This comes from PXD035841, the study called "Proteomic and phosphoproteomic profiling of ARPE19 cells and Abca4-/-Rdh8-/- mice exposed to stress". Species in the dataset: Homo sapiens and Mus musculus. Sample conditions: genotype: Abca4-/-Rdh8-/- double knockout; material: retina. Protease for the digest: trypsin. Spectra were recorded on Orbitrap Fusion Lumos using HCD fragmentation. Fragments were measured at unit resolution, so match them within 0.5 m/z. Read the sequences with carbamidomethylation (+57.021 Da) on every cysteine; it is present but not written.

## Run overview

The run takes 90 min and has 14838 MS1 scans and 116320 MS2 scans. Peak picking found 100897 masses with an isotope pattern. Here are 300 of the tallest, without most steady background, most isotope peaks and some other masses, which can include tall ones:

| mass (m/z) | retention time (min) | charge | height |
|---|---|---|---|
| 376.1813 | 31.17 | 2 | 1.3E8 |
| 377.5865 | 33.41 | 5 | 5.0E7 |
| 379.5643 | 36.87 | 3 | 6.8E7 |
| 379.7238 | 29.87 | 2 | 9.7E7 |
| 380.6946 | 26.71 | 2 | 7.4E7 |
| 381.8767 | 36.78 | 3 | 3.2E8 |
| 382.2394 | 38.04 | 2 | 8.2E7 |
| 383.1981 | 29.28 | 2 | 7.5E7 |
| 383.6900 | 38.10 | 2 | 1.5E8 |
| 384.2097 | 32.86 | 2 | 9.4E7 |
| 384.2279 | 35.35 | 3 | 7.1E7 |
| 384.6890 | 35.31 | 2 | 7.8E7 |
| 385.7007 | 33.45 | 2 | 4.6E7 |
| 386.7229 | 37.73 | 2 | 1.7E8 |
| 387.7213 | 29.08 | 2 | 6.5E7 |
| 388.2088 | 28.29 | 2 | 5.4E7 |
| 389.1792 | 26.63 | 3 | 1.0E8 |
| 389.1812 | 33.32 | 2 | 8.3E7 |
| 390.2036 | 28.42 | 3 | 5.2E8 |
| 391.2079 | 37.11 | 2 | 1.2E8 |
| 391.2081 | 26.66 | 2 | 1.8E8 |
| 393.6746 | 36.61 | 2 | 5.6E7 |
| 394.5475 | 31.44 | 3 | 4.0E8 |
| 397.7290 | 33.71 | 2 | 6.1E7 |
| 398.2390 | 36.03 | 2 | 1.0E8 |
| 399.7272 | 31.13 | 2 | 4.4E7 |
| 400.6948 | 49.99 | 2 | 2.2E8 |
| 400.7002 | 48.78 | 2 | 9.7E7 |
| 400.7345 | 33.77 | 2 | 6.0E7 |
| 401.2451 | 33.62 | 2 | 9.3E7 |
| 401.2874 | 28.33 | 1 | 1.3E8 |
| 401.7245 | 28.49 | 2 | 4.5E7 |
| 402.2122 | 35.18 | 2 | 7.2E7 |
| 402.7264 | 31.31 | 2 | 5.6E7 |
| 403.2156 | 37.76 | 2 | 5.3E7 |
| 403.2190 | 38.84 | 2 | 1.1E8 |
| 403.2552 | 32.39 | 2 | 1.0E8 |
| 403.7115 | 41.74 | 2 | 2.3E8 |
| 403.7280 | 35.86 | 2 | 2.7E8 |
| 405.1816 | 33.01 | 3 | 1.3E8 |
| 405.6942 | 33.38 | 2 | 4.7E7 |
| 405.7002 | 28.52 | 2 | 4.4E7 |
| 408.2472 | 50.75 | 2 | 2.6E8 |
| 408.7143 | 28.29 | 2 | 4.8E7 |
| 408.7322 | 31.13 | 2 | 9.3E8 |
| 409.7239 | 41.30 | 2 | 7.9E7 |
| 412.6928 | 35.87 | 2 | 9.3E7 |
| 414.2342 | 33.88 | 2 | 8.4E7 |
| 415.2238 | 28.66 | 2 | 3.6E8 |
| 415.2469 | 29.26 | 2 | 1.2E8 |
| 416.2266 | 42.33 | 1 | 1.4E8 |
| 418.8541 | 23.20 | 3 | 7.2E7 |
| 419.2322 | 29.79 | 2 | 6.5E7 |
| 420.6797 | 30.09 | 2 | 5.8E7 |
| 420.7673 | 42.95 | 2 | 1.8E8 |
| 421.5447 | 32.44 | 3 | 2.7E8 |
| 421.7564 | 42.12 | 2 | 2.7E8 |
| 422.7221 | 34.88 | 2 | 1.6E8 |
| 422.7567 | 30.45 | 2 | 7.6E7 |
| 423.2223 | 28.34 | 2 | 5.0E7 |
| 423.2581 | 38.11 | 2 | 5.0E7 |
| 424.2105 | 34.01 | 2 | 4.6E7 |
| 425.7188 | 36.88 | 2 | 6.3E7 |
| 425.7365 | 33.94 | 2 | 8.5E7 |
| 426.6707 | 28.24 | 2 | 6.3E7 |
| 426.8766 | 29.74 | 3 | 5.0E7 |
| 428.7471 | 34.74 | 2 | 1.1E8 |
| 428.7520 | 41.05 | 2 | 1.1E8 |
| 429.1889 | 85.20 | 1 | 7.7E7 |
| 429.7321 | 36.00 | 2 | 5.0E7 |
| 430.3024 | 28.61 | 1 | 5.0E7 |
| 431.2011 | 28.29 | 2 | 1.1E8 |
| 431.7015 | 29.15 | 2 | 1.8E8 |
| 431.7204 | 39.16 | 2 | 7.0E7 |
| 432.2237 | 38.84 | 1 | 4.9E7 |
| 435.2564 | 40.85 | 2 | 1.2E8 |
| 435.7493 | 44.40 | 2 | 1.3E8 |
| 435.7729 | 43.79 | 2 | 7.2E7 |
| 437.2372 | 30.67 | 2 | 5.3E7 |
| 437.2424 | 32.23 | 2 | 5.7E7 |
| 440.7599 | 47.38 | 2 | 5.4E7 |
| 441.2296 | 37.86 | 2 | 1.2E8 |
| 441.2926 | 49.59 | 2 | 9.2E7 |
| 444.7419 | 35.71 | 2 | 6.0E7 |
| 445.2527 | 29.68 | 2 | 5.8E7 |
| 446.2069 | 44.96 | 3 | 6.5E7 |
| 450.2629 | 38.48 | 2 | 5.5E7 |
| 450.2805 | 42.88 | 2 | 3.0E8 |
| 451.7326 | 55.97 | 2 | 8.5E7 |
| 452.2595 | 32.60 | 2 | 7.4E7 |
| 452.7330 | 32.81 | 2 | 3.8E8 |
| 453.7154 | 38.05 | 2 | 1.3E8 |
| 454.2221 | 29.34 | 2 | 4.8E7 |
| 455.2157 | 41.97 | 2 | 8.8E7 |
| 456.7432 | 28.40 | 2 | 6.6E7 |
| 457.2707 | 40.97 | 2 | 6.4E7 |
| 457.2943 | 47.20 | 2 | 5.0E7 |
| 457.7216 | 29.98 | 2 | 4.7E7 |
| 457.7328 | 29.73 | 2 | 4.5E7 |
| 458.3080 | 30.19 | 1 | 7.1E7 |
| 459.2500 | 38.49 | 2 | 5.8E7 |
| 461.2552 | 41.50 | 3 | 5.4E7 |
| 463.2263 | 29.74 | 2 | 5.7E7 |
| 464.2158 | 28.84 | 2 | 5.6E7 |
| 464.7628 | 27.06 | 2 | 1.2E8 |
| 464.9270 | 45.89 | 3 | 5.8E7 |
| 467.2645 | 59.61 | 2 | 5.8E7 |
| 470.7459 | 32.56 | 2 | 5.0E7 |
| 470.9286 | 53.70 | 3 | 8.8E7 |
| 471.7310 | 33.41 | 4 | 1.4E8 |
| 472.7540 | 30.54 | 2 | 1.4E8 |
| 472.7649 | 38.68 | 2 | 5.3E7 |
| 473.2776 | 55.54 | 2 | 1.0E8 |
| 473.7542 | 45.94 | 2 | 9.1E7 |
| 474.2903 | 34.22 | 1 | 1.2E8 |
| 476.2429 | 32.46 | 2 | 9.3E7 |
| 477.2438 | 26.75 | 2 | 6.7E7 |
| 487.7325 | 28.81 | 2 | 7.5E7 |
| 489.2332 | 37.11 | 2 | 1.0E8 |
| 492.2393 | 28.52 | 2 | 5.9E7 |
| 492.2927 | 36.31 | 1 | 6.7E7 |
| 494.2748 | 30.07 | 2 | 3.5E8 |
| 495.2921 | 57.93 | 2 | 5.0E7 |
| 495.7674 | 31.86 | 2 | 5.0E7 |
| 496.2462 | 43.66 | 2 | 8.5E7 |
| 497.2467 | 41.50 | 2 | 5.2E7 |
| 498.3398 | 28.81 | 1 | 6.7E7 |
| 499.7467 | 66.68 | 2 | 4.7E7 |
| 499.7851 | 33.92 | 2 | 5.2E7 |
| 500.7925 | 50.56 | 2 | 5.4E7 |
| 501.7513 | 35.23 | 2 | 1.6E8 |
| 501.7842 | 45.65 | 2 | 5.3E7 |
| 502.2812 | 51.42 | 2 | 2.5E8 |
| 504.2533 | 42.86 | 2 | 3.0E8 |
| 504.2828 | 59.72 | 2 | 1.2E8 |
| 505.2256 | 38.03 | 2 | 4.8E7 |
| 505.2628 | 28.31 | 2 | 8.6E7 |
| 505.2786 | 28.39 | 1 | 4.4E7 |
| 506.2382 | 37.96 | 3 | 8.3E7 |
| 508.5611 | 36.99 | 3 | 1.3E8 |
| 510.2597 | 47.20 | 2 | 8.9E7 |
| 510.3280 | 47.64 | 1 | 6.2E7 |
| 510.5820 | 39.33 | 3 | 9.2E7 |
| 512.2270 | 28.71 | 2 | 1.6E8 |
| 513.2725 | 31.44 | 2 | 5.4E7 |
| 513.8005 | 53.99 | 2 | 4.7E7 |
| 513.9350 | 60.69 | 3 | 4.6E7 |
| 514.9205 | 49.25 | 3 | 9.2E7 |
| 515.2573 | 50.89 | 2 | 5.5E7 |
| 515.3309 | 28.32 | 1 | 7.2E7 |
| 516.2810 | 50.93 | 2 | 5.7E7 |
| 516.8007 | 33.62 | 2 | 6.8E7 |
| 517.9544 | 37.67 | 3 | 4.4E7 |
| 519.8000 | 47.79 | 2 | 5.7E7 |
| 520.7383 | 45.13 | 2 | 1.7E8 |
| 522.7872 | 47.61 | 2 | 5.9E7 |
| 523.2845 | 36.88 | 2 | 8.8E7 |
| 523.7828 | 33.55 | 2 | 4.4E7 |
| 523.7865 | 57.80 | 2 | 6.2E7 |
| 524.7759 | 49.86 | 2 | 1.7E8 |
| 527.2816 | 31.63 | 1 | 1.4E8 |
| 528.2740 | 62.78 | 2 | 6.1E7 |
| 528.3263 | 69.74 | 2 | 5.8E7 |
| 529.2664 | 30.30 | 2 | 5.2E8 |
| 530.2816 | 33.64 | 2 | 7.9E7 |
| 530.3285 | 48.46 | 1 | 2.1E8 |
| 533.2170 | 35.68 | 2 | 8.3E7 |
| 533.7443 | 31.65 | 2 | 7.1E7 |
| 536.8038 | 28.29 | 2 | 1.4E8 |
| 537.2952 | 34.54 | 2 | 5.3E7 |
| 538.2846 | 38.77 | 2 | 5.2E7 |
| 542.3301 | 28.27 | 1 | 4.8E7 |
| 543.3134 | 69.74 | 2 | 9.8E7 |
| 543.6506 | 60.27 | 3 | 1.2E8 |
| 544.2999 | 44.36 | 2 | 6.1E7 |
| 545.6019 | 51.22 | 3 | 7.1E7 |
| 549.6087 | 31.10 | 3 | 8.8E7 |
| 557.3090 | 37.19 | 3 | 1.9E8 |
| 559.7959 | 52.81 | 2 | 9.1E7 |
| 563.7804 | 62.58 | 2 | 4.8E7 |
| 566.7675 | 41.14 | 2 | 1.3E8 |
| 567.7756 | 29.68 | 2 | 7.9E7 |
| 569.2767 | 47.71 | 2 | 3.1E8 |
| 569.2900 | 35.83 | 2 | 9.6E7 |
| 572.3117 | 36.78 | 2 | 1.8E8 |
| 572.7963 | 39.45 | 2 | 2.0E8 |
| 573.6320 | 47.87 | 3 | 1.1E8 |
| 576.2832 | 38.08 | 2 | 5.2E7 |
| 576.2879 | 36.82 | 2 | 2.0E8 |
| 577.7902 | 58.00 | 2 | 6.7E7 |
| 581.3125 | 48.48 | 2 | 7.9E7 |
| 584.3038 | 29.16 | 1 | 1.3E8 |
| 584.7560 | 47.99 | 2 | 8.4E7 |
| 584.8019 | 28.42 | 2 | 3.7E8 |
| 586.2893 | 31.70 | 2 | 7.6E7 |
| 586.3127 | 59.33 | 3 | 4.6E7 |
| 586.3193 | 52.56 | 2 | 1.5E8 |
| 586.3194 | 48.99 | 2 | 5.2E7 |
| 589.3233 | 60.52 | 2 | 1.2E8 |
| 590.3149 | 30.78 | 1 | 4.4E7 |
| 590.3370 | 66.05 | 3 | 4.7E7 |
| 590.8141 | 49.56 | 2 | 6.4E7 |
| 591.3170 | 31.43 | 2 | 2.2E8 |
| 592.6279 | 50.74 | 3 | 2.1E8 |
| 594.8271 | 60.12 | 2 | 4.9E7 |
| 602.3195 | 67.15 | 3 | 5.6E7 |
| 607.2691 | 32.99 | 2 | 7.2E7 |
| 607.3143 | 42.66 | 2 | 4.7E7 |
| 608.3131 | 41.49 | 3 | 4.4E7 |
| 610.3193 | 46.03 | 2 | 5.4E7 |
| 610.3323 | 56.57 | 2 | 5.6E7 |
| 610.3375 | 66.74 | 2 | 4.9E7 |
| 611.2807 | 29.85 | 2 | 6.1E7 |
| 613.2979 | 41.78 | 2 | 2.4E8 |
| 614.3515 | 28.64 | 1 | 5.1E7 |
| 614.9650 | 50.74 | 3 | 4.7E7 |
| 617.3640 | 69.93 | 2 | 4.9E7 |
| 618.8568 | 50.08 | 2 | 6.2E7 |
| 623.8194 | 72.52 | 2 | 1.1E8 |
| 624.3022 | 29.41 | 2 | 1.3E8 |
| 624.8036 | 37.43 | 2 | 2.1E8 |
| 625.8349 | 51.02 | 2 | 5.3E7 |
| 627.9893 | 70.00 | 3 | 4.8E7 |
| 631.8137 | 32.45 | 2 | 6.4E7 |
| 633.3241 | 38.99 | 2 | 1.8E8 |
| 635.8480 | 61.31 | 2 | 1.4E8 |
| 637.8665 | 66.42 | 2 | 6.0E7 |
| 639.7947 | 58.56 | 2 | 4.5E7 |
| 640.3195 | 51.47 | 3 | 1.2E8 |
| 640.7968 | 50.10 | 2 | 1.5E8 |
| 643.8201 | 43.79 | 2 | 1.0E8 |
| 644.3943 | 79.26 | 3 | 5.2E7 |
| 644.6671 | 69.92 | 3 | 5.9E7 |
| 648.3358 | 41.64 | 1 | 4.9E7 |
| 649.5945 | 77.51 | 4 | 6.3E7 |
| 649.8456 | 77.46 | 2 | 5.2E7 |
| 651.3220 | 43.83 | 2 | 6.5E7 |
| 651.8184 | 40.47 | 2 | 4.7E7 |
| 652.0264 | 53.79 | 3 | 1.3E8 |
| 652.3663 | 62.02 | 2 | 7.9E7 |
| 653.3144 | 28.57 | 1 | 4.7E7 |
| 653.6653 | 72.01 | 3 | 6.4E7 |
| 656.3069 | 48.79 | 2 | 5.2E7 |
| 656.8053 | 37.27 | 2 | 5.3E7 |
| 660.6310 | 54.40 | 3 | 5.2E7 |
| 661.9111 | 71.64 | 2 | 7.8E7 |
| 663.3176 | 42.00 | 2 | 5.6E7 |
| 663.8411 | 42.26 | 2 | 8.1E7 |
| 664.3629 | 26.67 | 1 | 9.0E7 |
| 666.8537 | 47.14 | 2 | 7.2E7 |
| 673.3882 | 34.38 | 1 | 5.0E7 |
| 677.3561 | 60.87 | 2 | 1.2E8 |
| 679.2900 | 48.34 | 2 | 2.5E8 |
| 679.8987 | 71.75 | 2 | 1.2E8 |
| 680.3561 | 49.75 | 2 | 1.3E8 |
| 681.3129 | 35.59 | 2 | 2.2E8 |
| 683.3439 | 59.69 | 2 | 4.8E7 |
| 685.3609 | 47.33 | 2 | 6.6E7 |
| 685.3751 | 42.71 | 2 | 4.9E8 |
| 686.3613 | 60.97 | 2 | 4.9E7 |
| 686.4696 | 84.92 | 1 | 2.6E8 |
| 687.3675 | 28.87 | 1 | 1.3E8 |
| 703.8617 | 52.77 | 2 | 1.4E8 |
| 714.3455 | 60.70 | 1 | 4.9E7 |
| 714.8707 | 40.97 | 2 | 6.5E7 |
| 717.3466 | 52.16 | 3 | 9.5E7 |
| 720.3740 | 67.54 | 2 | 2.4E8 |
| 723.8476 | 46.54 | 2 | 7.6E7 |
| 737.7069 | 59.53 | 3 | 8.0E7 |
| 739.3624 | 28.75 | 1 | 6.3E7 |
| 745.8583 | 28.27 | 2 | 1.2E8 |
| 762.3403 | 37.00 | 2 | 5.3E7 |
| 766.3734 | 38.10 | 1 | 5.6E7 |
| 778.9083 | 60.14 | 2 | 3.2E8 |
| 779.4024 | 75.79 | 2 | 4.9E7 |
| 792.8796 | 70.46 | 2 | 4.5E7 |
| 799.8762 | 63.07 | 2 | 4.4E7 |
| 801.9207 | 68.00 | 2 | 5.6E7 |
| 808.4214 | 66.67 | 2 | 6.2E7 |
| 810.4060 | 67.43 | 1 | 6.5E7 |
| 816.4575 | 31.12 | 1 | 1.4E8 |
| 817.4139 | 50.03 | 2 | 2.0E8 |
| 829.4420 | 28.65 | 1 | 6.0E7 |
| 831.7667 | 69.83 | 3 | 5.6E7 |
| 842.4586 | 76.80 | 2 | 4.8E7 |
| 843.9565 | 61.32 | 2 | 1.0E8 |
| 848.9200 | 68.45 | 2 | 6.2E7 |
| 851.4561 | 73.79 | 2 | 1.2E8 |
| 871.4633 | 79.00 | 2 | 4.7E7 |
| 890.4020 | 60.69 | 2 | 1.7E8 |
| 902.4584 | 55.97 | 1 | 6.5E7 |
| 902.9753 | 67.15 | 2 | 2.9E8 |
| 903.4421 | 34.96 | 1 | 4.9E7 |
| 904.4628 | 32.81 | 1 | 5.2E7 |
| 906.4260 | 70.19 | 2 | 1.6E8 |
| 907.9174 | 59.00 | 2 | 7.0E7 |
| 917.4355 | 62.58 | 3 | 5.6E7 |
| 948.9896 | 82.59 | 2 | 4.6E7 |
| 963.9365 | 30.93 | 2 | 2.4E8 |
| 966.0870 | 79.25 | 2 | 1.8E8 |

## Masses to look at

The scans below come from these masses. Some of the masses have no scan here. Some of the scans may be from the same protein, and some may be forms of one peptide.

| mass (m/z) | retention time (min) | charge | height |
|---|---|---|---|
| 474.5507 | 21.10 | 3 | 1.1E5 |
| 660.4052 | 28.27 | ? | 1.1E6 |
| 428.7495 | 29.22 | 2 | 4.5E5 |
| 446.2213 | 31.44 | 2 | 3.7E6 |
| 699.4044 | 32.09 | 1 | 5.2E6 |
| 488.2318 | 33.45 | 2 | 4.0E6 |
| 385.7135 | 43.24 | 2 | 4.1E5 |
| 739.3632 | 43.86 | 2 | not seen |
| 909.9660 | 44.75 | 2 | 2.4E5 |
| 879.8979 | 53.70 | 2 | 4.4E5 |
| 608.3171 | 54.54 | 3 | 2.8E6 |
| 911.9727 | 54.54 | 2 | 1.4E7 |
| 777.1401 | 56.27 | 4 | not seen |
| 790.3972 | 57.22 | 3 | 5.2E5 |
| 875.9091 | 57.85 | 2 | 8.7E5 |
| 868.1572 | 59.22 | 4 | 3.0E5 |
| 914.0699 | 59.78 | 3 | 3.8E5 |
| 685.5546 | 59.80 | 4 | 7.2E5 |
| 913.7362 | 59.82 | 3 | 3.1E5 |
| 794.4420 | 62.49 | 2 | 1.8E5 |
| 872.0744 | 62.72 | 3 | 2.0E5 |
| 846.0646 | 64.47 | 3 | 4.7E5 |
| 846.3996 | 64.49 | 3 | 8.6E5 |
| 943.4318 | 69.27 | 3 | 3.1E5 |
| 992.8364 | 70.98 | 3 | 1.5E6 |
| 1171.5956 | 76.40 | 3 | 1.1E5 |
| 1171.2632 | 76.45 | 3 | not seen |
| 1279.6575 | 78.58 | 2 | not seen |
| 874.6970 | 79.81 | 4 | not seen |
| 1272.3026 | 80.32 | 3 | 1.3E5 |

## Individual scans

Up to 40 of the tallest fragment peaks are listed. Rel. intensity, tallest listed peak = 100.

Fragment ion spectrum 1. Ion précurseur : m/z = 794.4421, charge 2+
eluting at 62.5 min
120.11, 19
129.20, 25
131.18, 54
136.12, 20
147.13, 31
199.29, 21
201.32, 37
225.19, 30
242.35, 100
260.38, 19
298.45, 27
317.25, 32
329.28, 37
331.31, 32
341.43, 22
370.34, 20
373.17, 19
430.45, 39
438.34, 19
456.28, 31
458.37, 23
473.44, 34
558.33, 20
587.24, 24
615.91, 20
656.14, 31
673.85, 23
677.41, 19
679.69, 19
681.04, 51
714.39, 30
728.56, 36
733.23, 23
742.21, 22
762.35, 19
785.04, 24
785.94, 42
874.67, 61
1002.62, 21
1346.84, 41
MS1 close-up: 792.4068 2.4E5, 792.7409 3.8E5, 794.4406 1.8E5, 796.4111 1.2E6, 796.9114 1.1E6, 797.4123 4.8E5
Annotation:
mz,ion
120.11,imm. F
129.20,y1-H2O+
147.13,y1+
225.19,b2-NH3+
242.35,b2+
260.38,y2+
329.28,b3+
331.31,y3+
430.45,y4+
456.28,b5-NH3+
473.44,b5+
558.33,a6+ or y10++
587.24,y11++
673.85,y13++
714.39,b7+
874.67,y8+
1002.62,y9+
1346.84,y13+
What it could be:
1) LQSSGIQPEAFVALK	high
Source protein: Opticin (Optc, Q920A0)

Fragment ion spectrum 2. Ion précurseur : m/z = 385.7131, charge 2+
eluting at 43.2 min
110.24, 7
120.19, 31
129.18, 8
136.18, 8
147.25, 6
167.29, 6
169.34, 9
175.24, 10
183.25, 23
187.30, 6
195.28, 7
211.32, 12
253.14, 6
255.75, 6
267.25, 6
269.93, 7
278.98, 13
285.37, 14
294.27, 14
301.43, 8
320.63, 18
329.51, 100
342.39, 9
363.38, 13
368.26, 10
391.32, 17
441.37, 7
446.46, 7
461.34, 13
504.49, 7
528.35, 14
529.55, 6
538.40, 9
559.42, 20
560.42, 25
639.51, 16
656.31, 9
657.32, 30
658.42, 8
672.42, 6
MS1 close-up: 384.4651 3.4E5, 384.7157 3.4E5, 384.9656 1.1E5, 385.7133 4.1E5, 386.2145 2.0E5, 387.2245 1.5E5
Annotation:
mz,ion
110.24,imm. H
183.25,a2+
211.32,b2+
267.25,y2+
329.51,y6++
461.34,y4+
504.49,b5+
560.42,y5+
657.32,y6+
658.42,y6+ 13C
What it could be:
1) LPVGHFT	fairly high
Source protein: Opticin (Optc, Q920A0)

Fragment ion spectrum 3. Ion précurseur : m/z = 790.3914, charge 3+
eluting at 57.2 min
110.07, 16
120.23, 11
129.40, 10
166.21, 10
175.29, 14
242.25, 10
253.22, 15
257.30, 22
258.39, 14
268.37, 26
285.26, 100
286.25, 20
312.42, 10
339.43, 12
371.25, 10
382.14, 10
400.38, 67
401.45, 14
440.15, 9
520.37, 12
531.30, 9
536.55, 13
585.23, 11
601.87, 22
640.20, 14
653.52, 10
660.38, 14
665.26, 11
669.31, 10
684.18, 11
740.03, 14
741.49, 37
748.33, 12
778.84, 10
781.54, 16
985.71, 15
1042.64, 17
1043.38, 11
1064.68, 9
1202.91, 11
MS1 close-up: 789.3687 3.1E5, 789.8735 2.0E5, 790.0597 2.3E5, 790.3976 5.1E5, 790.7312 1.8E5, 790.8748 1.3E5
Annotation:
mz,ion
110.07,imm. H
120.23,imm. F
175.29,y1+
257.30,a2+
285.26,b2+
400.38,b3+
401.45,b3+ 13C
520.37,b10++
536.55,y4+
741.49,y20+++
1042.64,y19++
1064.68,y9+
What it could be:
1) FHDPDSAVVAQHLTNTVFVDR via the M+1 peak	very low
2) FHDPDSAVVAQ[+0.9840]HLTNTVFVDR	very low
3) FHDPDSAVVAQHLTN[+0.9840]TVFVDR	very low
Source protein: Serine and arginine-rich splicing factor 11 (Srsf11, E9Q6E5), if the peptide is right

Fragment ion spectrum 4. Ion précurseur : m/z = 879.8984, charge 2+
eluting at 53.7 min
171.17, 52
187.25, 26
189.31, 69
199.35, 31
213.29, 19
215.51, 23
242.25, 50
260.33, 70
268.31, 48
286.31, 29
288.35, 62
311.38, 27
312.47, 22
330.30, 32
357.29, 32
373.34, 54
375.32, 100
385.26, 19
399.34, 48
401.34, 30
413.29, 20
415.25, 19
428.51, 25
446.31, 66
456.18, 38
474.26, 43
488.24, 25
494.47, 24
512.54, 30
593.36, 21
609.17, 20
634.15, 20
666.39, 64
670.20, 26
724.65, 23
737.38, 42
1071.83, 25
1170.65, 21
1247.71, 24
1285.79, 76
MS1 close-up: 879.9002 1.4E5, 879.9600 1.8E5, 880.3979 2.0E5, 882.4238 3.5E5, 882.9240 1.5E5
Annotation:
mz,ion
171.17,b2-H2O+
189.31,b2+
242.25,b3-H2O+ or y2-H2O+
260.33,y2+ or b3+
357.29,b4-H2O+
375.32,y3+ or b4+
446.31,y4+
456.18,b5-H2O+
474.26,b5+
609.17,y5+
666.39,y6+
737.38,y7+
1170.65,y12+
1285.79,y13+
What it could be:
1) STADVDSGASMAGYADLK	high
Source protein: Coiled-coil domain-containing protein 126 (Ccdc126, Q8BIS8)

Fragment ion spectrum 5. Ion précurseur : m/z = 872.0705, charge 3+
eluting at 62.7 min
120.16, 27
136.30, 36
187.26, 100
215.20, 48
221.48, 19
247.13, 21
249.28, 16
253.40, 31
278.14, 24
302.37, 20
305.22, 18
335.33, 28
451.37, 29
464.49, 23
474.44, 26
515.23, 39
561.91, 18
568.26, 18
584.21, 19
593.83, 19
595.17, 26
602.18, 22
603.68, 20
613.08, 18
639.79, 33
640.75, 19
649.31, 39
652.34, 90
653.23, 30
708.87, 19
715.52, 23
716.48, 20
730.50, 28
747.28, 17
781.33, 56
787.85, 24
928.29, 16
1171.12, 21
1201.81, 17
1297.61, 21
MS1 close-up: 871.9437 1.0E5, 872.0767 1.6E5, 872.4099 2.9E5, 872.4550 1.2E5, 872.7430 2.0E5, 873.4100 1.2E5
Annotation:
mz,ion
120.16,imm. F
136.30,imm. Y
187.26,a2+
215.20,b2+
302.37,b3+
335.33,y2+
464.49,y3+
584.21,b11++
595.17,y4+
639.79,b12-H2O++
649.31,b12++
652.34,y5+
653.23,y5+ 13C
715.52,y11-H2O++
730.50,b13++
781.33,y6+
787.85,b14++
928.29,y7+
What it could be:
1) TISAK[+43.0058]THNSALEYNIFEGMECR	very low
Source protein: Dihydropyrimidinase-related protein 2 (Dpysl2, O08553), if the peptide is right

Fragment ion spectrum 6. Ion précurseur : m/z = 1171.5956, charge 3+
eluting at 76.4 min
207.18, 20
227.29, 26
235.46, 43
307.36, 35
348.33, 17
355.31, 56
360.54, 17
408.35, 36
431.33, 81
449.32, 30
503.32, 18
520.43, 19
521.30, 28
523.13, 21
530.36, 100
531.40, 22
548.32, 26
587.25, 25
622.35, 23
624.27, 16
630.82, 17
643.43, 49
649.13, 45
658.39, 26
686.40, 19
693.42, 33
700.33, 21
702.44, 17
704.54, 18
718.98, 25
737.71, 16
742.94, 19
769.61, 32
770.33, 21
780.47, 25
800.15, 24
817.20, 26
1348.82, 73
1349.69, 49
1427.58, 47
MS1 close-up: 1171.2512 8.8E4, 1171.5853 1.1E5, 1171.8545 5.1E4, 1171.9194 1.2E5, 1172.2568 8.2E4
Annotation:
mz,ion
207.18,a2+
307.36,y2+
348.33,b3+
408.35,y3+
431.33,b4-H2O+
449.32,b4+
503.32,y4-H2O+
520.43,a5+
521.30,y4+
530.36,b5-H2O+
531.40,b5-H2O+ 13C
548.32,b5+
643.43,b6-H2O+
649.13,y5+
700.33,b7-H2O+
769.61,y13++
780.47,y6+
What it could be:
1) AYLTVLGVPEKPQISGFSSPVM[+15.9949]EGDLMQLTCK via the M+1 peak	medium
2) AYLTVLGVPEKPQ[+0.9840]ISGFSSPVM[+15.9949]EGDLMQLTCK	very low
Source protein: Cell adhesion molecule 2 (Cadm2, Q8BLQ9)

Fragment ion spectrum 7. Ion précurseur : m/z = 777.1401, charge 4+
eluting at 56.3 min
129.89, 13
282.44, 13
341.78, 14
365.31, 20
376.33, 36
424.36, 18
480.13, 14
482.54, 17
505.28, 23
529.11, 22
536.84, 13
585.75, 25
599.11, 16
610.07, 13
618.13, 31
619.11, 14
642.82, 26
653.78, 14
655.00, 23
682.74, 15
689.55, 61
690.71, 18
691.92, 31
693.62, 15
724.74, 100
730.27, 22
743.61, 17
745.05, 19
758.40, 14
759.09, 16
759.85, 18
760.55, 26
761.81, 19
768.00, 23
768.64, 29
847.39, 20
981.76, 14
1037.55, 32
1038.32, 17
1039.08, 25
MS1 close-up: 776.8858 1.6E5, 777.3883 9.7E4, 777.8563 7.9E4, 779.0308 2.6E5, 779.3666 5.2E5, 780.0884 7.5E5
Annotation:
mz,ion
376.33,y3+
424.36,y8++
482.54,b9++
505.28,y4+
618.13,y5+
619.11,y5+ 13C
689.55,y6+
690.71,y6+ 13C
691.92,b13++
745.05,y14++
760.55,y7+ or b14++
847.39,y8+
1037.55,b19++
What it could be:
1) LQGHTDVVISTACHPTENIIASAALENDK via the M+1 peak	fairly high
Source protein: WD repeat-containing protein 5 (Wdr5, P61965)

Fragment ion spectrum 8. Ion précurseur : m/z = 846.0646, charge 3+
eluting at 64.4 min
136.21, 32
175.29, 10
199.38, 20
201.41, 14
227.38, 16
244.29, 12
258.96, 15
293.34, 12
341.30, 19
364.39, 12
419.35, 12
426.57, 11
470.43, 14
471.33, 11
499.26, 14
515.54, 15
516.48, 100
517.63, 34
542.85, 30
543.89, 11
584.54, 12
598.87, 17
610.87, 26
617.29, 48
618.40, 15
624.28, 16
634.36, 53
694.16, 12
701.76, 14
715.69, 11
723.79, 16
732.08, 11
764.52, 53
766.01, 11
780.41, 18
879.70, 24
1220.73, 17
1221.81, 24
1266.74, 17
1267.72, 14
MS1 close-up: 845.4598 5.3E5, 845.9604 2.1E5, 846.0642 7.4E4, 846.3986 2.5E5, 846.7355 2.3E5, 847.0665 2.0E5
Annotation:
mz,ion
136.21,imm. Y
175.29,y1+
364.39,b6++
419.35,y3+
515.54,b4+
516.48,y4+
517.63,y4+ 13C
584.54,a5+
617.29,y5+
618.40,y5+ 13C
715.69,b13++
764.52,y6+
879.70,y7+
1266.74,b12+
1267.72,b12+ 13C
What it could be:
1) ITYHPDGPEGQAYEVDFTPPFR	fairly high
Source protein: Lysine--tRNA ligase (Kars1, Q99MN1)

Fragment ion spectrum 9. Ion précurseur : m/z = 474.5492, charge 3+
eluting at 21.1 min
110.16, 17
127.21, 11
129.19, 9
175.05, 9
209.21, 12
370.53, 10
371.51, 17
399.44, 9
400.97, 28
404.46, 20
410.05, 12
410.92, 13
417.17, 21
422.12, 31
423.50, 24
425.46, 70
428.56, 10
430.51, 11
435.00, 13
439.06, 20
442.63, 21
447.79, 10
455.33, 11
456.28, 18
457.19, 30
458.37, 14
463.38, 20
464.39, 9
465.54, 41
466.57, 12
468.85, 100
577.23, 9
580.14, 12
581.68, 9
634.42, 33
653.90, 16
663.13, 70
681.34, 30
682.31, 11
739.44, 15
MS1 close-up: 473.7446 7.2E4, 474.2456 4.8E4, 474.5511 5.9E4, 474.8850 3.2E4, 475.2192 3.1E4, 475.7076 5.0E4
Annotation:
mz,ion
110.16,imm. H
175.05,y1+
371.51,b7++
410.05,y7++
422.12,b8++
423.50,y11+++
457.19,b9++
468.85,prec-H2O+++
580.14,y5+
634.42,y11++
663.13,y12++
681.34,y6+
682.31,y6+ 13C
What it could be:
1) PGPQSHHTACSSR	high
Source protein: Retinitis pigmentosa 1-like 1 protein (Rp1l1, Q8CGM2)

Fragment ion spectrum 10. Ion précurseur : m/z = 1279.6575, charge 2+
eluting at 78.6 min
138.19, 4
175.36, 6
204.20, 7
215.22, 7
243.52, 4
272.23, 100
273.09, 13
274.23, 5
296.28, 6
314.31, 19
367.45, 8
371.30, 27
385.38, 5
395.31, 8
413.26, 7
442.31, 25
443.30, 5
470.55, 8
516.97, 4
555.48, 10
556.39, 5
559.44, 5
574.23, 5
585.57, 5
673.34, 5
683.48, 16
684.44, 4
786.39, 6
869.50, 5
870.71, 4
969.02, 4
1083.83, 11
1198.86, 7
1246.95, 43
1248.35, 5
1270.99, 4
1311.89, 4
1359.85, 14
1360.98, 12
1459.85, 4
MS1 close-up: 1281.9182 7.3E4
Annotation:
mz,ion
175.36,y1+
215.22,a2+
272.23,y2+
296.28,b3-H2O+
314.31,b3+
371.30,y3+
385.38,a4+
395.31,b4-H2O+
413.26,b4+
442.31,y4+
443.30,y4+ 13C
470.55,b5+
555.48,y5+
585.57,b6+
683.48,y6+
684.44,y6+ 13C
869.50,y8+
1083.83,y10+
1198.86,b12+
1246.95,y11+
1311.89,b13+
1359.85,y12+
1360.98,y12+ 13C
What it could be:
1) EIAVGDSEGQIVIYDVGEQIAVPR via the M+1 peak	medium
2) EIAVGDSEGQ[+0.9840]IVIYDVGEQIAVPR	very low
Deamidation and a 13C precursor both add about 1 Da.
Source protein: Cytoplasmic dynein 1 intermediate chain 2 (Dync1i2, O88487)

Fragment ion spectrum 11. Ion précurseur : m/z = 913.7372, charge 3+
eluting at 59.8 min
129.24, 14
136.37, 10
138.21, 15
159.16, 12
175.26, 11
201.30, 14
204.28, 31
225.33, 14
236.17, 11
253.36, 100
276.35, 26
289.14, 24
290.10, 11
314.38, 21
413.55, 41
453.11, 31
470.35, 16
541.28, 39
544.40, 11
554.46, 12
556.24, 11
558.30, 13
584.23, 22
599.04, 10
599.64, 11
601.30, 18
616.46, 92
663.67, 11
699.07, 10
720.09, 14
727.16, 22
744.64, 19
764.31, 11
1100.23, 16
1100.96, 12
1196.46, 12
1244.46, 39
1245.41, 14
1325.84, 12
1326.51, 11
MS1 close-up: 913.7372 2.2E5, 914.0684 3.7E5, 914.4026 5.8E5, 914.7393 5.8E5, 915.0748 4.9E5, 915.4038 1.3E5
Annotation:
mz,ion
136.37,imm. Y
159.16,imm. W
175.26,y1+
225.33,a2+
253.36,b2+
276.35,y2+
413.55,b3+
453.11,y7++
541.28,b4+
558.30,b9++
599.04,y9++
616.46,y5+
663.67,y10++
699.07,b12-H2O++
720.09,y11++
744.64,y6+
1100.23,y18++
1196.46,y9+
1244.46,y20++
1325.84,y10+
What it could be:
1) DHCQWGSPFSVIEYECKPNETR	high
Source protein: CB1 cannabinoid receptor-interacting protein 1 (Cnrip1, Q5M8N0)

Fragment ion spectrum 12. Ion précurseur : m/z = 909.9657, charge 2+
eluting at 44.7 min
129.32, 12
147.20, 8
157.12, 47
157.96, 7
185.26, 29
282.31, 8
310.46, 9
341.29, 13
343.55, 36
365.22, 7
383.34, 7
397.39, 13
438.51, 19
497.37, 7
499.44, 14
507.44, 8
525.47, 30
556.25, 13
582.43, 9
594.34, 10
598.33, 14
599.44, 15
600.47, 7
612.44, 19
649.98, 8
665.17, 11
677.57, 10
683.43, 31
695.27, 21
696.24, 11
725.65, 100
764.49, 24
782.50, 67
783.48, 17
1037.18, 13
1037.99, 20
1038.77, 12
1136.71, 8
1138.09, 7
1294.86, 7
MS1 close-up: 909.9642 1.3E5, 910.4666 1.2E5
Annotation:
mz,ion
129.32,y1-H2O+
147.20,y1+
157.12,a2+
185.26,b2+
282.31,b3+
343.55,y3+
397.39,b4+
497.37,a5+
507.44,b5-H2O+
525.47,b5+
594.34,b6-H2O+
612.44,b6+
683.43,b7+
725.65,y7+
764.49,b8-H2O+
782.50,b8+
783.48,b8+ 13C
1037.99,y10+
1136.71,y11+
1294.86,y13+
What it could be:
1) SPPDQSAVPNTPPSTPVK	high
Source protein: Alpha-adducin (Add1, Q9QYC0)

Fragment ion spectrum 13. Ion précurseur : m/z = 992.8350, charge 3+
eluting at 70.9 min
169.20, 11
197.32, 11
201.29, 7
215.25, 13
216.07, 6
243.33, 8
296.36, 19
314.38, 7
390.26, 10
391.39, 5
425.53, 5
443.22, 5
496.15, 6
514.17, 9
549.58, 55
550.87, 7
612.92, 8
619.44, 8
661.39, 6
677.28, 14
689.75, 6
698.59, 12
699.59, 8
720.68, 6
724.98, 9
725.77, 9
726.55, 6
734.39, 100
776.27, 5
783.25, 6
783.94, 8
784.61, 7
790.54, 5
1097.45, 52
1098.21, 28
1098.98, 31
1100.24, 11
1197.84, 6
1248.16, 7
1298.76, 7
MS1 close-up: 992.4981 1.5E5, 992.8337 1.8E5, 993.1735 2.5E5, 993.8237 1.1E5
Annotation:
mz,ion
215.25,a2+
243.33,b2+
296.36,b3-H2O+
314.38,b3+
390.26,y3+
443.22,b4+
496.15,b5-H2O+
514.17,b5+
549.58,y9++
619.44,y5+
677.28,b6+
698.59,b13++
724.98,b14-H2O++
790.54,b7+
1097.45,y9+
What it could be:
1) EIAEAYLGHPVTNAVITVPAYFNDSQR via the M+1 peak	low
2) EIAEAYLGHPVTN[+0.9840]AVITVPAYFNDSQR	very low
Deamidation and a 13C precursor both add about 1 Da.
Source protein: Heat shock 70 kDa protein 1A (Hspa1a, Q61696) (or a close relative), if the peptide is right

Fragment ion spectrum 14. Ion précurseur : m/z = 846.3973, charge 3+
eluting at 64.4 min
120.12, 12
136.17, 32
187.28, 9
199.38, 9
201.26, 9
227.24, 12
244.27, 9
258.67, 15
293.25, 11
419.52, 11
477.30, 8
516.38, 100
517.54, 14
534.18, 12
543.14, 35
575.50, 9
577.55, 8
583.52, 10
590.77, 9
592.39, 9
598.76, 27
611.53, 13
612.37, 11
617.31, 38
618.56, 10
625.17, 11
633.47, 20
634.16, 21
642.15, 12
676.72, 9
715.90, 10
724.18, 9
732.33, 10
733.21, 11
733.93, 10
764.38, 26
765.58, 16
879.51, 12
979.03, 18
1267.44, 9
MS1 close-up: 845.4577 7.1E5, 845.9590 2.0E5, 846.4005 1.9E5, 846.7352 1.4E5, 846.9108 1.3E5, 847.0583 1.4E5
Annotation:
mz,ion
120.12,imm. F
136.17,imm. Y
187.28,a2+
419.52,y3+
516.38,y4+
517.54,y4+ 13C
534.18,b10++
598.76,b11++
617.31,y5+
634.16,b12++
715.90,b13++
764.38,y6+ or y13++
879.51,y7+
1267.44,b12+
What it could be:
1) ITYHPDGPEGQ[+0.9840]AYEVDFTPPFR	low
2) ITYHPDGPEGQAYEVDFTPPFR via the M+1 peak	low
Deamidation and a 13C precursor both add about 1 Da.
Source protein: Lysine--tRNA ligase (Kars1, Q99MN1)

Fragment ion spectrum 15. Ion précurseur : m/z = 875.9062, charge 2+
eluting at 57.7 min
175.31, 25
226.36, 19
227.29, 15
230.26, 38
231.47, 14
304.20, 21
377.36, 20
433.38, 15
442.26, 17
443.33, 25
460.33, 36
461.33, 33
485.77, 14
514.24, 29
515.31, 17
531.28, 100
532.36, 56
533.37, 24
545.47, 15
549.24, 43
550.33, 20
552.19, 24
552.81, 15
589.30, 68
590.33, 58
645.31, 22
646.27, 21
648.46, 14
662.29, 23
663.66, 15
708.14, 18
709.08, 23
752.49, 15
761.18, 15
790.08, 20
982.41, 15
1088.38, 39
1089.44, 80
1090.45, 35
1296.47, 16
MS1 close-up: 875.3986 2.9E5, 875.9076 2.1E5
Annotation:
mz,ion
175.31,y1+
230.26,b3+
514.24,a6+
552.19,y4+
752.49,b8-H2O+
790.08,y14++
1296.47,y11+
What it could be:
1) TAGPQSQ[+0.9840]VLCGVMMDR	very low
2) TAGPQSQVLCGVMMDR via the M+1 peak	very low
Deamidation and a 13C precursor both add about 1 Da.
Source protein: Alpha-adducin (Add1, Q9QYC0), if the peptide is right

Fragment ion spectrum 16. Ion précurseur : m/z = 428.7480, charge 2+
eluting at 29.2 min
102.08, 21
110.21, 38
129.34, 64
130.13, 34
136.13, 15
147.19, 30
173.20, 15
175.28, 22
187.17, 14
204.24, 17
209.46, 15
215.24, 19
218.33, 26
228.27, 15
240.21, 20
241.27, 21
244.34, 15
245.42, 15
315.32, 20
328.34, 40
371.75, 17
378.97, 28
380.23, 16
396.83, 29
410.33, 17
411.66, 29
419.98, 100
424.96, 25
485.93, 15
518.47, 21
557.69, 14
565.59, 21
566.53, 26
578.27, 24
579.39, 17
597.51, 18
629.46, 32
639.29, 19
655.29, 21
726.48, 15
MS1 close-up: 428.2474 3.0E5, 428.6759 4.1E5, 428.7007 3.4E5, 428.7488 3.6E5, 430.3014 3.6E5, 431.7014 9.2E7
Annotation:
mz,ion
129.34,y1-H2O+
147.19,y1+
218.33,y2+
410.33,b4+
419.98,prec-H2O++
639.29,b7+
What it could be:
1) KPSPAGTAK	medium
Source protein: Dapper homolog 1 (DACT1, Q9NYF0, Homo sapiens), if the peptide is right

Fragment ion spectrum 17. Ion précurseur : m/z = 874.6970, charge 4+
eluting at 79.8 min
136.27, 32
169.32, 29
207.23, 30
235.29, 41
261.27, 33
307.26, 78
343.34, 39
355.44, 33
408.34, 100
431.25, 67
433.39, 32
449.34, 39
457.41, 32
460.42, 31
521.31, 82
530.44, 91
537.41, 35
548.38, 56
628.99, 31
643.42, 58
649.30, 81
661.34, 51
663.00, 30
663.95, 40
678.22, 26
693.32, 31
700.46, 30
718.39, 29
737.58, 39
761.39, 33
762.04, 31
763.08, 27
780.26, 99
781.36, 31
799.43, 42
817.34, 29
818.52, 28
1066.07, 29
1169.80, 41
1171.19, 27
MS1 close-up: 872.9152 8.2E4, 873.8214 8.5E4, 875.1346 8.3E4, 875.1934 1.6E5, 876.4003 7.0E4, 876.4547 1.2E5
Annotation:
mz,ion
136.27,imm. Y
207.23,a2+
235.29,b2+
261.27,y4++
307.26,y2+
408.34,y3+
431.25,b4-H2O+
449.34,b4+
521.31,y4+
548.38,b5+
643.42,b6-H2O+
649.30,y5+
661.34,b6+
700.46,b7-H2O+
718.39,b7+
761.39,y13++
780.26,y6+
781.36,y6+ 13C
817.34,b8+
What it could be:
1) AYLTVLGVPEKPQISGFSSPVMEGDLMQLTCK	high
Source protein: Cell adhesion molecule 2 (Cadm2, Q8BLQ9)

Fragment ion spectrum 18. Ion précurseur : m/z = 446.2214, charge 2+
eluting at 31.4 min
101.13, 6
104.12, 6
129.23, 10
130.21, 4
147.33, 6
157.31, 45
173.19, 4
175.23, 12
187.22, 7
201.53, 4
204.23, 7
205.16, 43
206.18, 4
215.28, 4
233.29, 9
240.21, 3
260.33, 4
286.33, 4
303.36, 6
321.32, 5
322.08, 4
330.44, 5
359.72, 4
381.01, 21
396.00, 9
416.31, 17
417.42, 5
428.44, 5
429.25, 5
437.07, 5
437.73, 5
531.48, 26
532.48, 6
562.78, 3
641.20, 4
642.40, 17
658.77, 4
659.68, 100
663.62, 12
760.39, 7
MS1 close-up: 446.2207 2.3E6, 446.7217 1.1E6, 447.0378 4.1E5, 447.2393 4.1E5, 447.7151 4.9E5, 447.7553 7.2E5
Annotation:
mz,ion
157.31,y1-H2O+
175.23,y1+
205.16,a2+
215.28,b2-H2O+
233.29,b2+
286.33,y2-H2O+
330.44,y6++
381.01,y7++
531.48,y5+ or b5+
642.40,y6-NH3+
659.68,y6+
What it could be:
1) MTQGLGER	fairly high
Source protein: Probable G-protein coupled receptor 179 (GPR179, Q6PRD1, Homo sapiens)

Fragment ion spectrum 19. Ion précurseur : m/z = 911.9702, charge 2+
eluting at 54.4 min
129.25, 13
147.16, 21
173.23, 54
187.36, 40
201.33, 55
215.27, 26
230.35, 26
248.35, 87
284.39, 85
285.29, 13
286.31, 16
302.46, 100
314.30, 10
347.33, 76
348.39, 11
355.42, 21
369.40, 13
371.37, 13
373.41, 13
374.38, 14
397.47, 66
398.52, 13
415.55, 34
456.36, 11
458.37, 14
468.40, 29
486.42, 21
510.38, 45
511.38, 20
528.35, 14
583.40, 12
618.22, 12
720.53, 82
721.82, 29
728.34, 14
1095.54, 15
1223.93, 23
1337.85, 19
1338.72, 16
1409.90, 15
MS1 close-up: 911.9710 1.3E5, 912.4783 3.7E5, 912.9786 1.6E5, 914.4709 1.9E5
Annotation:
mz,ion
129.25,y1-H2O+
147.16,y1+
173.23,a2+
201.33,b2+
230.35,y2-H2O+
248.35,y2+
284.39,b3-H2O+
302.46,b3+
347.33,y3+
397.47,b4-H2O+
398.52,b4-H2O+ 13C
415.55,b4+
458.37,a5+
468.40,b5-H2O+
486.42,b5+
510.38,y4+
511.38,y4+ 13C
583.40,b6-NH3+
720.53,y6+
728.34,b7+
1095.54,y9+
1223.93,y10+
1337.85,y11+
1338.72,y11+ 13C
What it could be:
1) SITIANQTNCPLYVTK	high
Source protein: Dihydropyrimidinase-related protein 2 (Dpysl2, O08553)

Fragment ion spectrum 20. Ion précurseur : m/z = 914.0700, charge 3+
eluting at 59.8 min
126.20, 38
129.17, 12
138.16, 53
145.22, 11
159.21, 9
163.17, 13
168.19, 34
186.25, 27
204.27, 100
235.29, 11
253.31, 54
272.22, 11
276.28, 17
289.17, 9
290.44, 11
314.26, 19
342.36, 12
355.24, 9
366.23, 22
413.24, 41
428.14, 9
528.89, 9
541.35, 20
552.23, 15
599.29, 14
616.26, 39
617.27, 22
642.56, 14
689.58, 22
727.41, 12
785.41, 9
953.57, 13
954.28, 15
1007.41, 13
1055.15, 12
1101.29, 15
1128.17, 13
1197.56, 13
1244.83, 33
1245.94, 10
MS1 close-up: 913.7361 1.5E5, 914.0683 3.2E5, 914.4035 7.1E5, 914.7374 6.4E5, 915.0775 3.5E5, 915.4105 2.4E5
Annotation:
mz,ion
159.21,imm. W
235.29,b2-H2O+
253.31,b2+
276.28,y2+
413.24,b3+
541.35,b4+
599.29,y5-H2O+ or y9++
642.56,b11-H2O++
727.41,b5+
1007.41,y17++
1197.56,y9+
1244.83,y20++
What it could be:
1) DHCQWGSPFSVIEYECKPN[+0.9840]ETR	low
2) DHCQWGSPFSVIEYECKPNETR via the M+1 peak	very low
Deamidation and a 13C precursor both add about 1 Da.
Source protein: CB1 cannabinoid receptor-interacting protein 1 (Cnrip1, Q5M8N0), if the peptide is right

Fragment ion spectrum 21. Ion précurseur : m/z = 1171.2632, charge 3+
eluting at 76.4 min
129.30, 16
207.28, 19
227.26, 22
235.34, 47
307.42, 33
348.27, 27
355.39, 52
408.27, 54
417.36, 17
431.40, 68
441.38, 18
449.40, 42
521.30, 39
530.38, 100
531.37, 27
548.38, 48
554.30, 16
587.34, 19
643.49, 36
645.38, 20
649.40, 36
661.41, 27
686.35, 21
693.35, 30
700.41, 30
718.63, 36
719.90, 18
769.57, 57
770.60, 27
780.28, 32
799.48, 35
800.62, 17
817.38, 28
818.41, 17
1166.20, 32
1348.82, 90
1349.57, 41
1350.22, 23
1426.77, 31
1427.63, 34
Compared with scan 17, the neutral mass is about 16.01 Da heavier. Shared peaks include that scan's b6+, b7+, b8+, y2+, y3+, y4+, y5+ and y6+. Moved by the same mass, divided by the ion's charge: scan 17's y13++ to 769.57.
Annotation:
mz,ion
129.30,y1-H2O+
207.28,a2+
235.34,b2+
307.42,y2+
348.27,b3+
408.27,y3+
449.40,b4+
521.30,y4+
530.38,b5-H2O+
531.37,b5-H2O+ 13C
548.38,b5+
643.49,b6-H2O+
649.40,y5+
661.41,b6+
700.41,b7-H2O+
718.63,b7+
769.57,y13++
780.28,y6+
817.38,b8+
818.41,b8+ 13C
What it could be:
1) AYLTVLGVPEKPQISGFSSPVM[+15.9949]EGDLMQLTCK	medium
2) AYLTVLGVPEKPQISGFSSPVMEGDLM[+15.9949]QLTCK	very low
The fragments leave the site open.
Source protein: Cell adhesion molecule 2 (Cadm2, Q8BLQ9)

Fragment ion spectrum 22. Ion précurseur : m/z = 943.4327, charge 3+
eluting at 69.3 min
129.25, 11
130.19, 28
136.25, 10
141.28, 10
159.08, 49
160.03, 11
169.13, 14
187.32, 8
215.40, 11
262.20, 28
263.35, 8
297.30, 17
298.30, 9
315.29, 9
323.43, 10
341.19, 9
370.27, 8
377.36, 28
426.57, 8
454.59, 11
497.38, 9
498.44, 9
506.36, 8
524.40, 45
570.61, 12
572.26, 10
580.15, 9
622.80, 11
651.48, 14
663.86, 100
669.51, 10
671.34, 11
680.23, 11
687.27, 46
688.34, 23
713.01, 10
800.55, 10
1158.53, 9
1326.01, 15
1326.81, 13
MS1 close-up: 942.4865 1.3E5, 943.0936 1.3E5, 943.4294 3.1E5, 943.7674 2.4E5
Annotation:
mz,ion
129.25,y1-H2O+
130.19,y1-NH3+
136.25,imm. Y
159.08,imm. W
187.32,a2+
215.40,b2+
262.20,y2+
315.29,a3+
377.36,y3+
506.36,y4-H2O+
524.40,y4+
572.26,b5+
580.15,y9++
651.48,b11++
663.86,y11++
669.51,y5-H2O+ or b6-NH3+
687.27,y5+
688.34,y5+ 13C
800.55,y6+
1158.53,y9+
What it could be:
1) VDQNDNTSLQWSNPAQ[+0.9840]QTLYFDDK	low
2) VDQNDNTSLQWSNPAQQ[+0.9840]TLYFDDK	very low
3) VDQNDNTSLQWSNPAQQTLYFDDK via the M+1 peak	very low
Source protein: Cell adhesion molecule 2 (Cadm2, Q8BLQ9)

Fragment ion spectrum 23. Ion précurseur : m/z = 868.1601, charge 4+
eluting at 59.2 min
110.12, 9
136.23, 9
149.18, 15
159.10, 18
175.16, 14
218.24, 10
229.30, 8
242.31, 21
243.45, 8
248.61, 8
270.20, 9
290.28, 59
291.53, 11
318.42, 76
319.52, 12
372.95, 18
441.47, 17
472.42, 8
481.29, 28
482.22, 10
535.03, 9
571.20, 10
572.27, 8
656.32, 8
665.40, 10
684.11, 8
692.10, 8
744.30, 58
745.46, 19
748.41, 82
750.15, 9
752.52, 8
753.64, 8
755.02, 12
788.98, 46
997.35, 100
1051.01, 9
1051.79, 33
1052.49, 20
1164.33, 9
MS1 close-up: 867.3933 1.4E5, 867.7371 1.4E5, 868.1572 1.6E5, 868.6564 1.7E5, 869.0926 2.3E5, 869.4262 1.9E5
Annotation:
mz,ion
110.12,imm. H
136.23,imm. Y
159.10,imm. W
175.16,y1+
290.28,y2+
318.42,b2+ or b5++
372.95,y7++
441.47,y8++
481.29,b3+
482.22,b3+ 13C
744.30,y7+
745.46,y7+ 13C
750.15,b6+
What it could be:
1) WMYPGDGPLQSNDKEQLQAGWSVHPGAQTDR via the M+1 peak	medium
2) WMYPGDGPLQSNDKEQLQAGWSVHPGAQ[+0.9840]TDR	very low
Source protein: Rabphilin-3A (Rph3a, P47708), if the peptide is right

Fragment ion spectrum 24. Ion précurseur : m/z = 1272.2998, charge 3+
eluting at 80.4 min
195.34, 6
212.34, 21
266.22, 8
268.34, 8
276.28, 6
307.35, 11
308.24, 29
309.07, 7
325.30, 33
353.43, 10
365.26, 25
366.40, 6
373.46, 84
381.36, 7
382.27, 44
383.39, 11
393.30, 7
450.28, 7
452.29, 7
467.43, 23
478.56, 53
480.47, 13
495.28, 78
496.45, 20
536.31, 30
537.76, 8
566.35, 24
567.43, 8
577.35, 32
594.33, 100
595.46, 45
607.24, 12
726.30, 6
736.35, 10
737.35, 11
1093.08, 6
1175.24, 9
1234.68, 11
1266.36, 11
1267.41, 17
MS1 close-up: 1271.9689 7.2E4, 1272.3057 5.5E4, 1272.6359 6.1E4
Annotation:
mz,ion
212.34,b2+
276.28,y2+
307.35,b3-H2O+
308.24,b3-NH3+
325.30,b3+
365.26,b4-NH3+
366.40,b4-NH3+ 13C
373.46,y3+
382.27,b4+
383.39,b4+ 13C
452.29,b9++
467.43,a5+
495.28,b5+
496.45,b5+ 13C
536.31,y4+
566.35,a6+
577.35,b6-NH3+
594.33,b6+
595.46,b6+ 13C
607.24,y5+
736.35,y6+
1093.08,b21++
1266.36,prec-H2O+++
What it could be:
1) NPLGLVPVLENSQGHLVTESVITCEYLDEAYPEK via the M+1 peak	very low
2) NPLGLVPVLEN[+0.9840]SQGHLVTESVITCEYLDEAYPEK	very low
3) NPLGLVPVLENSQ[+0.9840]GHLVTESVITCEYLDEAYPEK	very low
Source protein: Glutathione S-transferase omega-1 (Gsto1, O09131), if the peptide is right

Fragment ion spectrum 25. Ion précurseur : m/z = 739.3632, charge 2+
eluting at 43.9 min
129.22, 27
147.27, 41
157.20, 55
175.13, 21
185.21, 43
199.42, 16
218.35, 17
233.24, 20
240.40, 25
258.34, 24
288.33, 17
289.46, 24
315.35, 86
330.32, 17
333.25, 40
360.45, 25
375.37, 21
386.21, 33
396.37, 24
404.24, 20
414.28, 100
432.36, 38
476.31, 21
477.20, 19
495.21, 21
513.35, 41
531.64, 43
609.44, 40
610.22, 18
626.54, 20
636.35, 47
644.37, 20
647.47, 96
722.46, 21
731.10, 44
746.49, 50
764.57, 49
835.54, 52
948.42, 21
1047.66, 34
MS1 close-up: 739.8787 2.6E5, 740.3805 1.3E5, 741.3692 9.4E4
Annotation:
mz,ion
129.22,y1-H2O+
147.27,y1+
157.20,a2+
185.21,b2+
218.35,y2+
288.33,a3+
289.46,y3+
360.45,y4+
375.37,a4+
644.37,b6-NH3+
647.47,y7+
746.49,y8+
What it could be:
1) AIMSEEAVGTEAAAK	high
Source protein: Consortin (Cnst, Q8CBC4)

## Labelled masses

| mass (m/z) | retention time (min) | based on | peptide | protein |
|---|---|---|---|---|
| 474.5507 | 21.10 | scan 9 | PGPQSHHTACSSR | Rp1l1 |
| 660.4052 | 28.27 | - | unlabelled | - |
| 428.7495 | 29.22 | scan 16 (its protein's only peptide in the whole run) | KPSPAGTAK (uncertain) | DACT1, if the peptide is right (rests on one peptide) |
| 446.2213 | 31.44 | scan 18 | MTQGLGER | GPR179 |
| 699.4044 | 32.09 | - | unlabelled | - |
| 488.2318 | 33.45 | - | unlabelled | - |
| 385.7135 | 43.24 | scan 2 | LPVGHFT | Optc |
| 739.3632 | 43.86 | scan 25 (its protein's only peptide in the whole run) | AIMSEEAVGTEAAAK | Cnst (rests on one peptide) |
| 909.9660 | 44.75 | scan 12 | SPPDQSAVPNTPPSTPVK | Add1 |
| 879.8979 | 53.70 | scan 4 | STADVDSGASMAGYADLK | Ccdc126 |
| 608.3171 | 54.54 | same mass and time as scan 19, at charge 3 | SITIANQTNCPLYVTK | Dpysl2 |
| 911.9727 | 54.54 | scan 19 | SITIANQTNCPLYVTK | Dpysl2 |
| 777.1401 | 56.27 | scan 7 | LQGHTDVVISTACHPTENIIASAALENDK via the M+1 peak | Wdr5 |
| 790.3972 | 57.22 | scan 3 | FHDPDSAVVAQHLTNTVFVDR via the M+1 peak (only a guess) | Srsf11, if the peptide is right |
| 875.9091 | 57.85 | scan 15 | TAGPQSQ[+0.9840]VLCGVMMDR (only a guess) | Add1, if the peptide is right |
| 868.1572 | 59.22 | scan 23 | WMYPGDGPLQSNDKEQLQAGWSVHPGAQTDR via the M+1 peak (uncertain) | Rph3a, if the peptide is right |
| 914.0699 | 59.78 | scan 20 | DHCQWGSPFSVIEYECKPN[+0.9840]ETR (only a guess) | Cnrip1, if the peptide is right |
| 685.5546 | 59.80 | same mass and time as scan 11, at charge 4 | DHCQWGSPFSVIEYECKPNETR | Cnrip1 |
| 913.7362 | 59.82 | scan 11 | DHCQWGSPFSVIEYECKPNETR | Cnrip1 |
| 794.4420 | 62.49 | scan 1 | LQSSGIQPEAFVALK | Optc |
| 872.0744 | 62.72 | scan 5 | TISAK[+43.0058]THNSALEYNIFEGMECR (only a guess) | Dpysl2, if the peptide is right |
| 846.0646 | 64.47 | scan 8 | ITYHPDGPEGQAYEVDFTPPFR | Kars1 |
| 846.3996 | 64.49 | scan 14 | ITYHPDGPEGQ[+0.9840]AYEVDFTPPFR (uncertain) | Kars1 |
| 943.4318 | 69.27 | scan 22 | VDQNDNTSLQWSNPAQ[+0.9840]QTLYFDDK (modification uncertain) | Cadm2 |
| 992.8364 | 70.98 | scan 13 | EIAEAYLGHPVTNAVITVPAYFNDSQR via the M+1 peak (only a guess) | Hspa1a (or a close relative), if the peptide is right |
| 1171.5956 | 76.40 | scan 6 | AYLTVLGVPEKPQISGFSSPVM[+15.9949]EGDLMQLTCK via the M+1 peak (modification uncertain) | Cadm2 |
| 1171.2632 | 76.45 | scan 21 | AYLTVLGVPEKPQISGFSSPVM[+15.9949]EGDLMQLTCK (site uncertain) | Cadm2 |
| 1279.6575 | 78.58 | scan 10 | EIAVGDSEGQIVIYDVGEQIAVPR via the M+1 peak (uncertain) | Dync1i2 |
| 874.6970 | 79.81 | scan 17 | AYLTVLGVPEKPQISGFSSPVMEGDLMQLTCK | Cadm2 |
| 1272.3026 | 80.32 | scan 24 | NPLGLVPVLENSQGHLVTESVITCEYLDEAYPEK via the M+1 peak (only a guess) | Gsto1, if the peptide is right |

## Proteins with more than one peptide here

- Scans 1 and 2: 2 peptides of Opticin (Optc, Q920A0). These scans cover residues 229-243 and 322-328 of its 328 residues.
- Scans 6, 17, 21 and 22: 2 peptides of Cell adhesion molecule 2 (Cadm2, Q8BLQ9). These scans cover residues 46-69 and 116-147 of its 435 residues.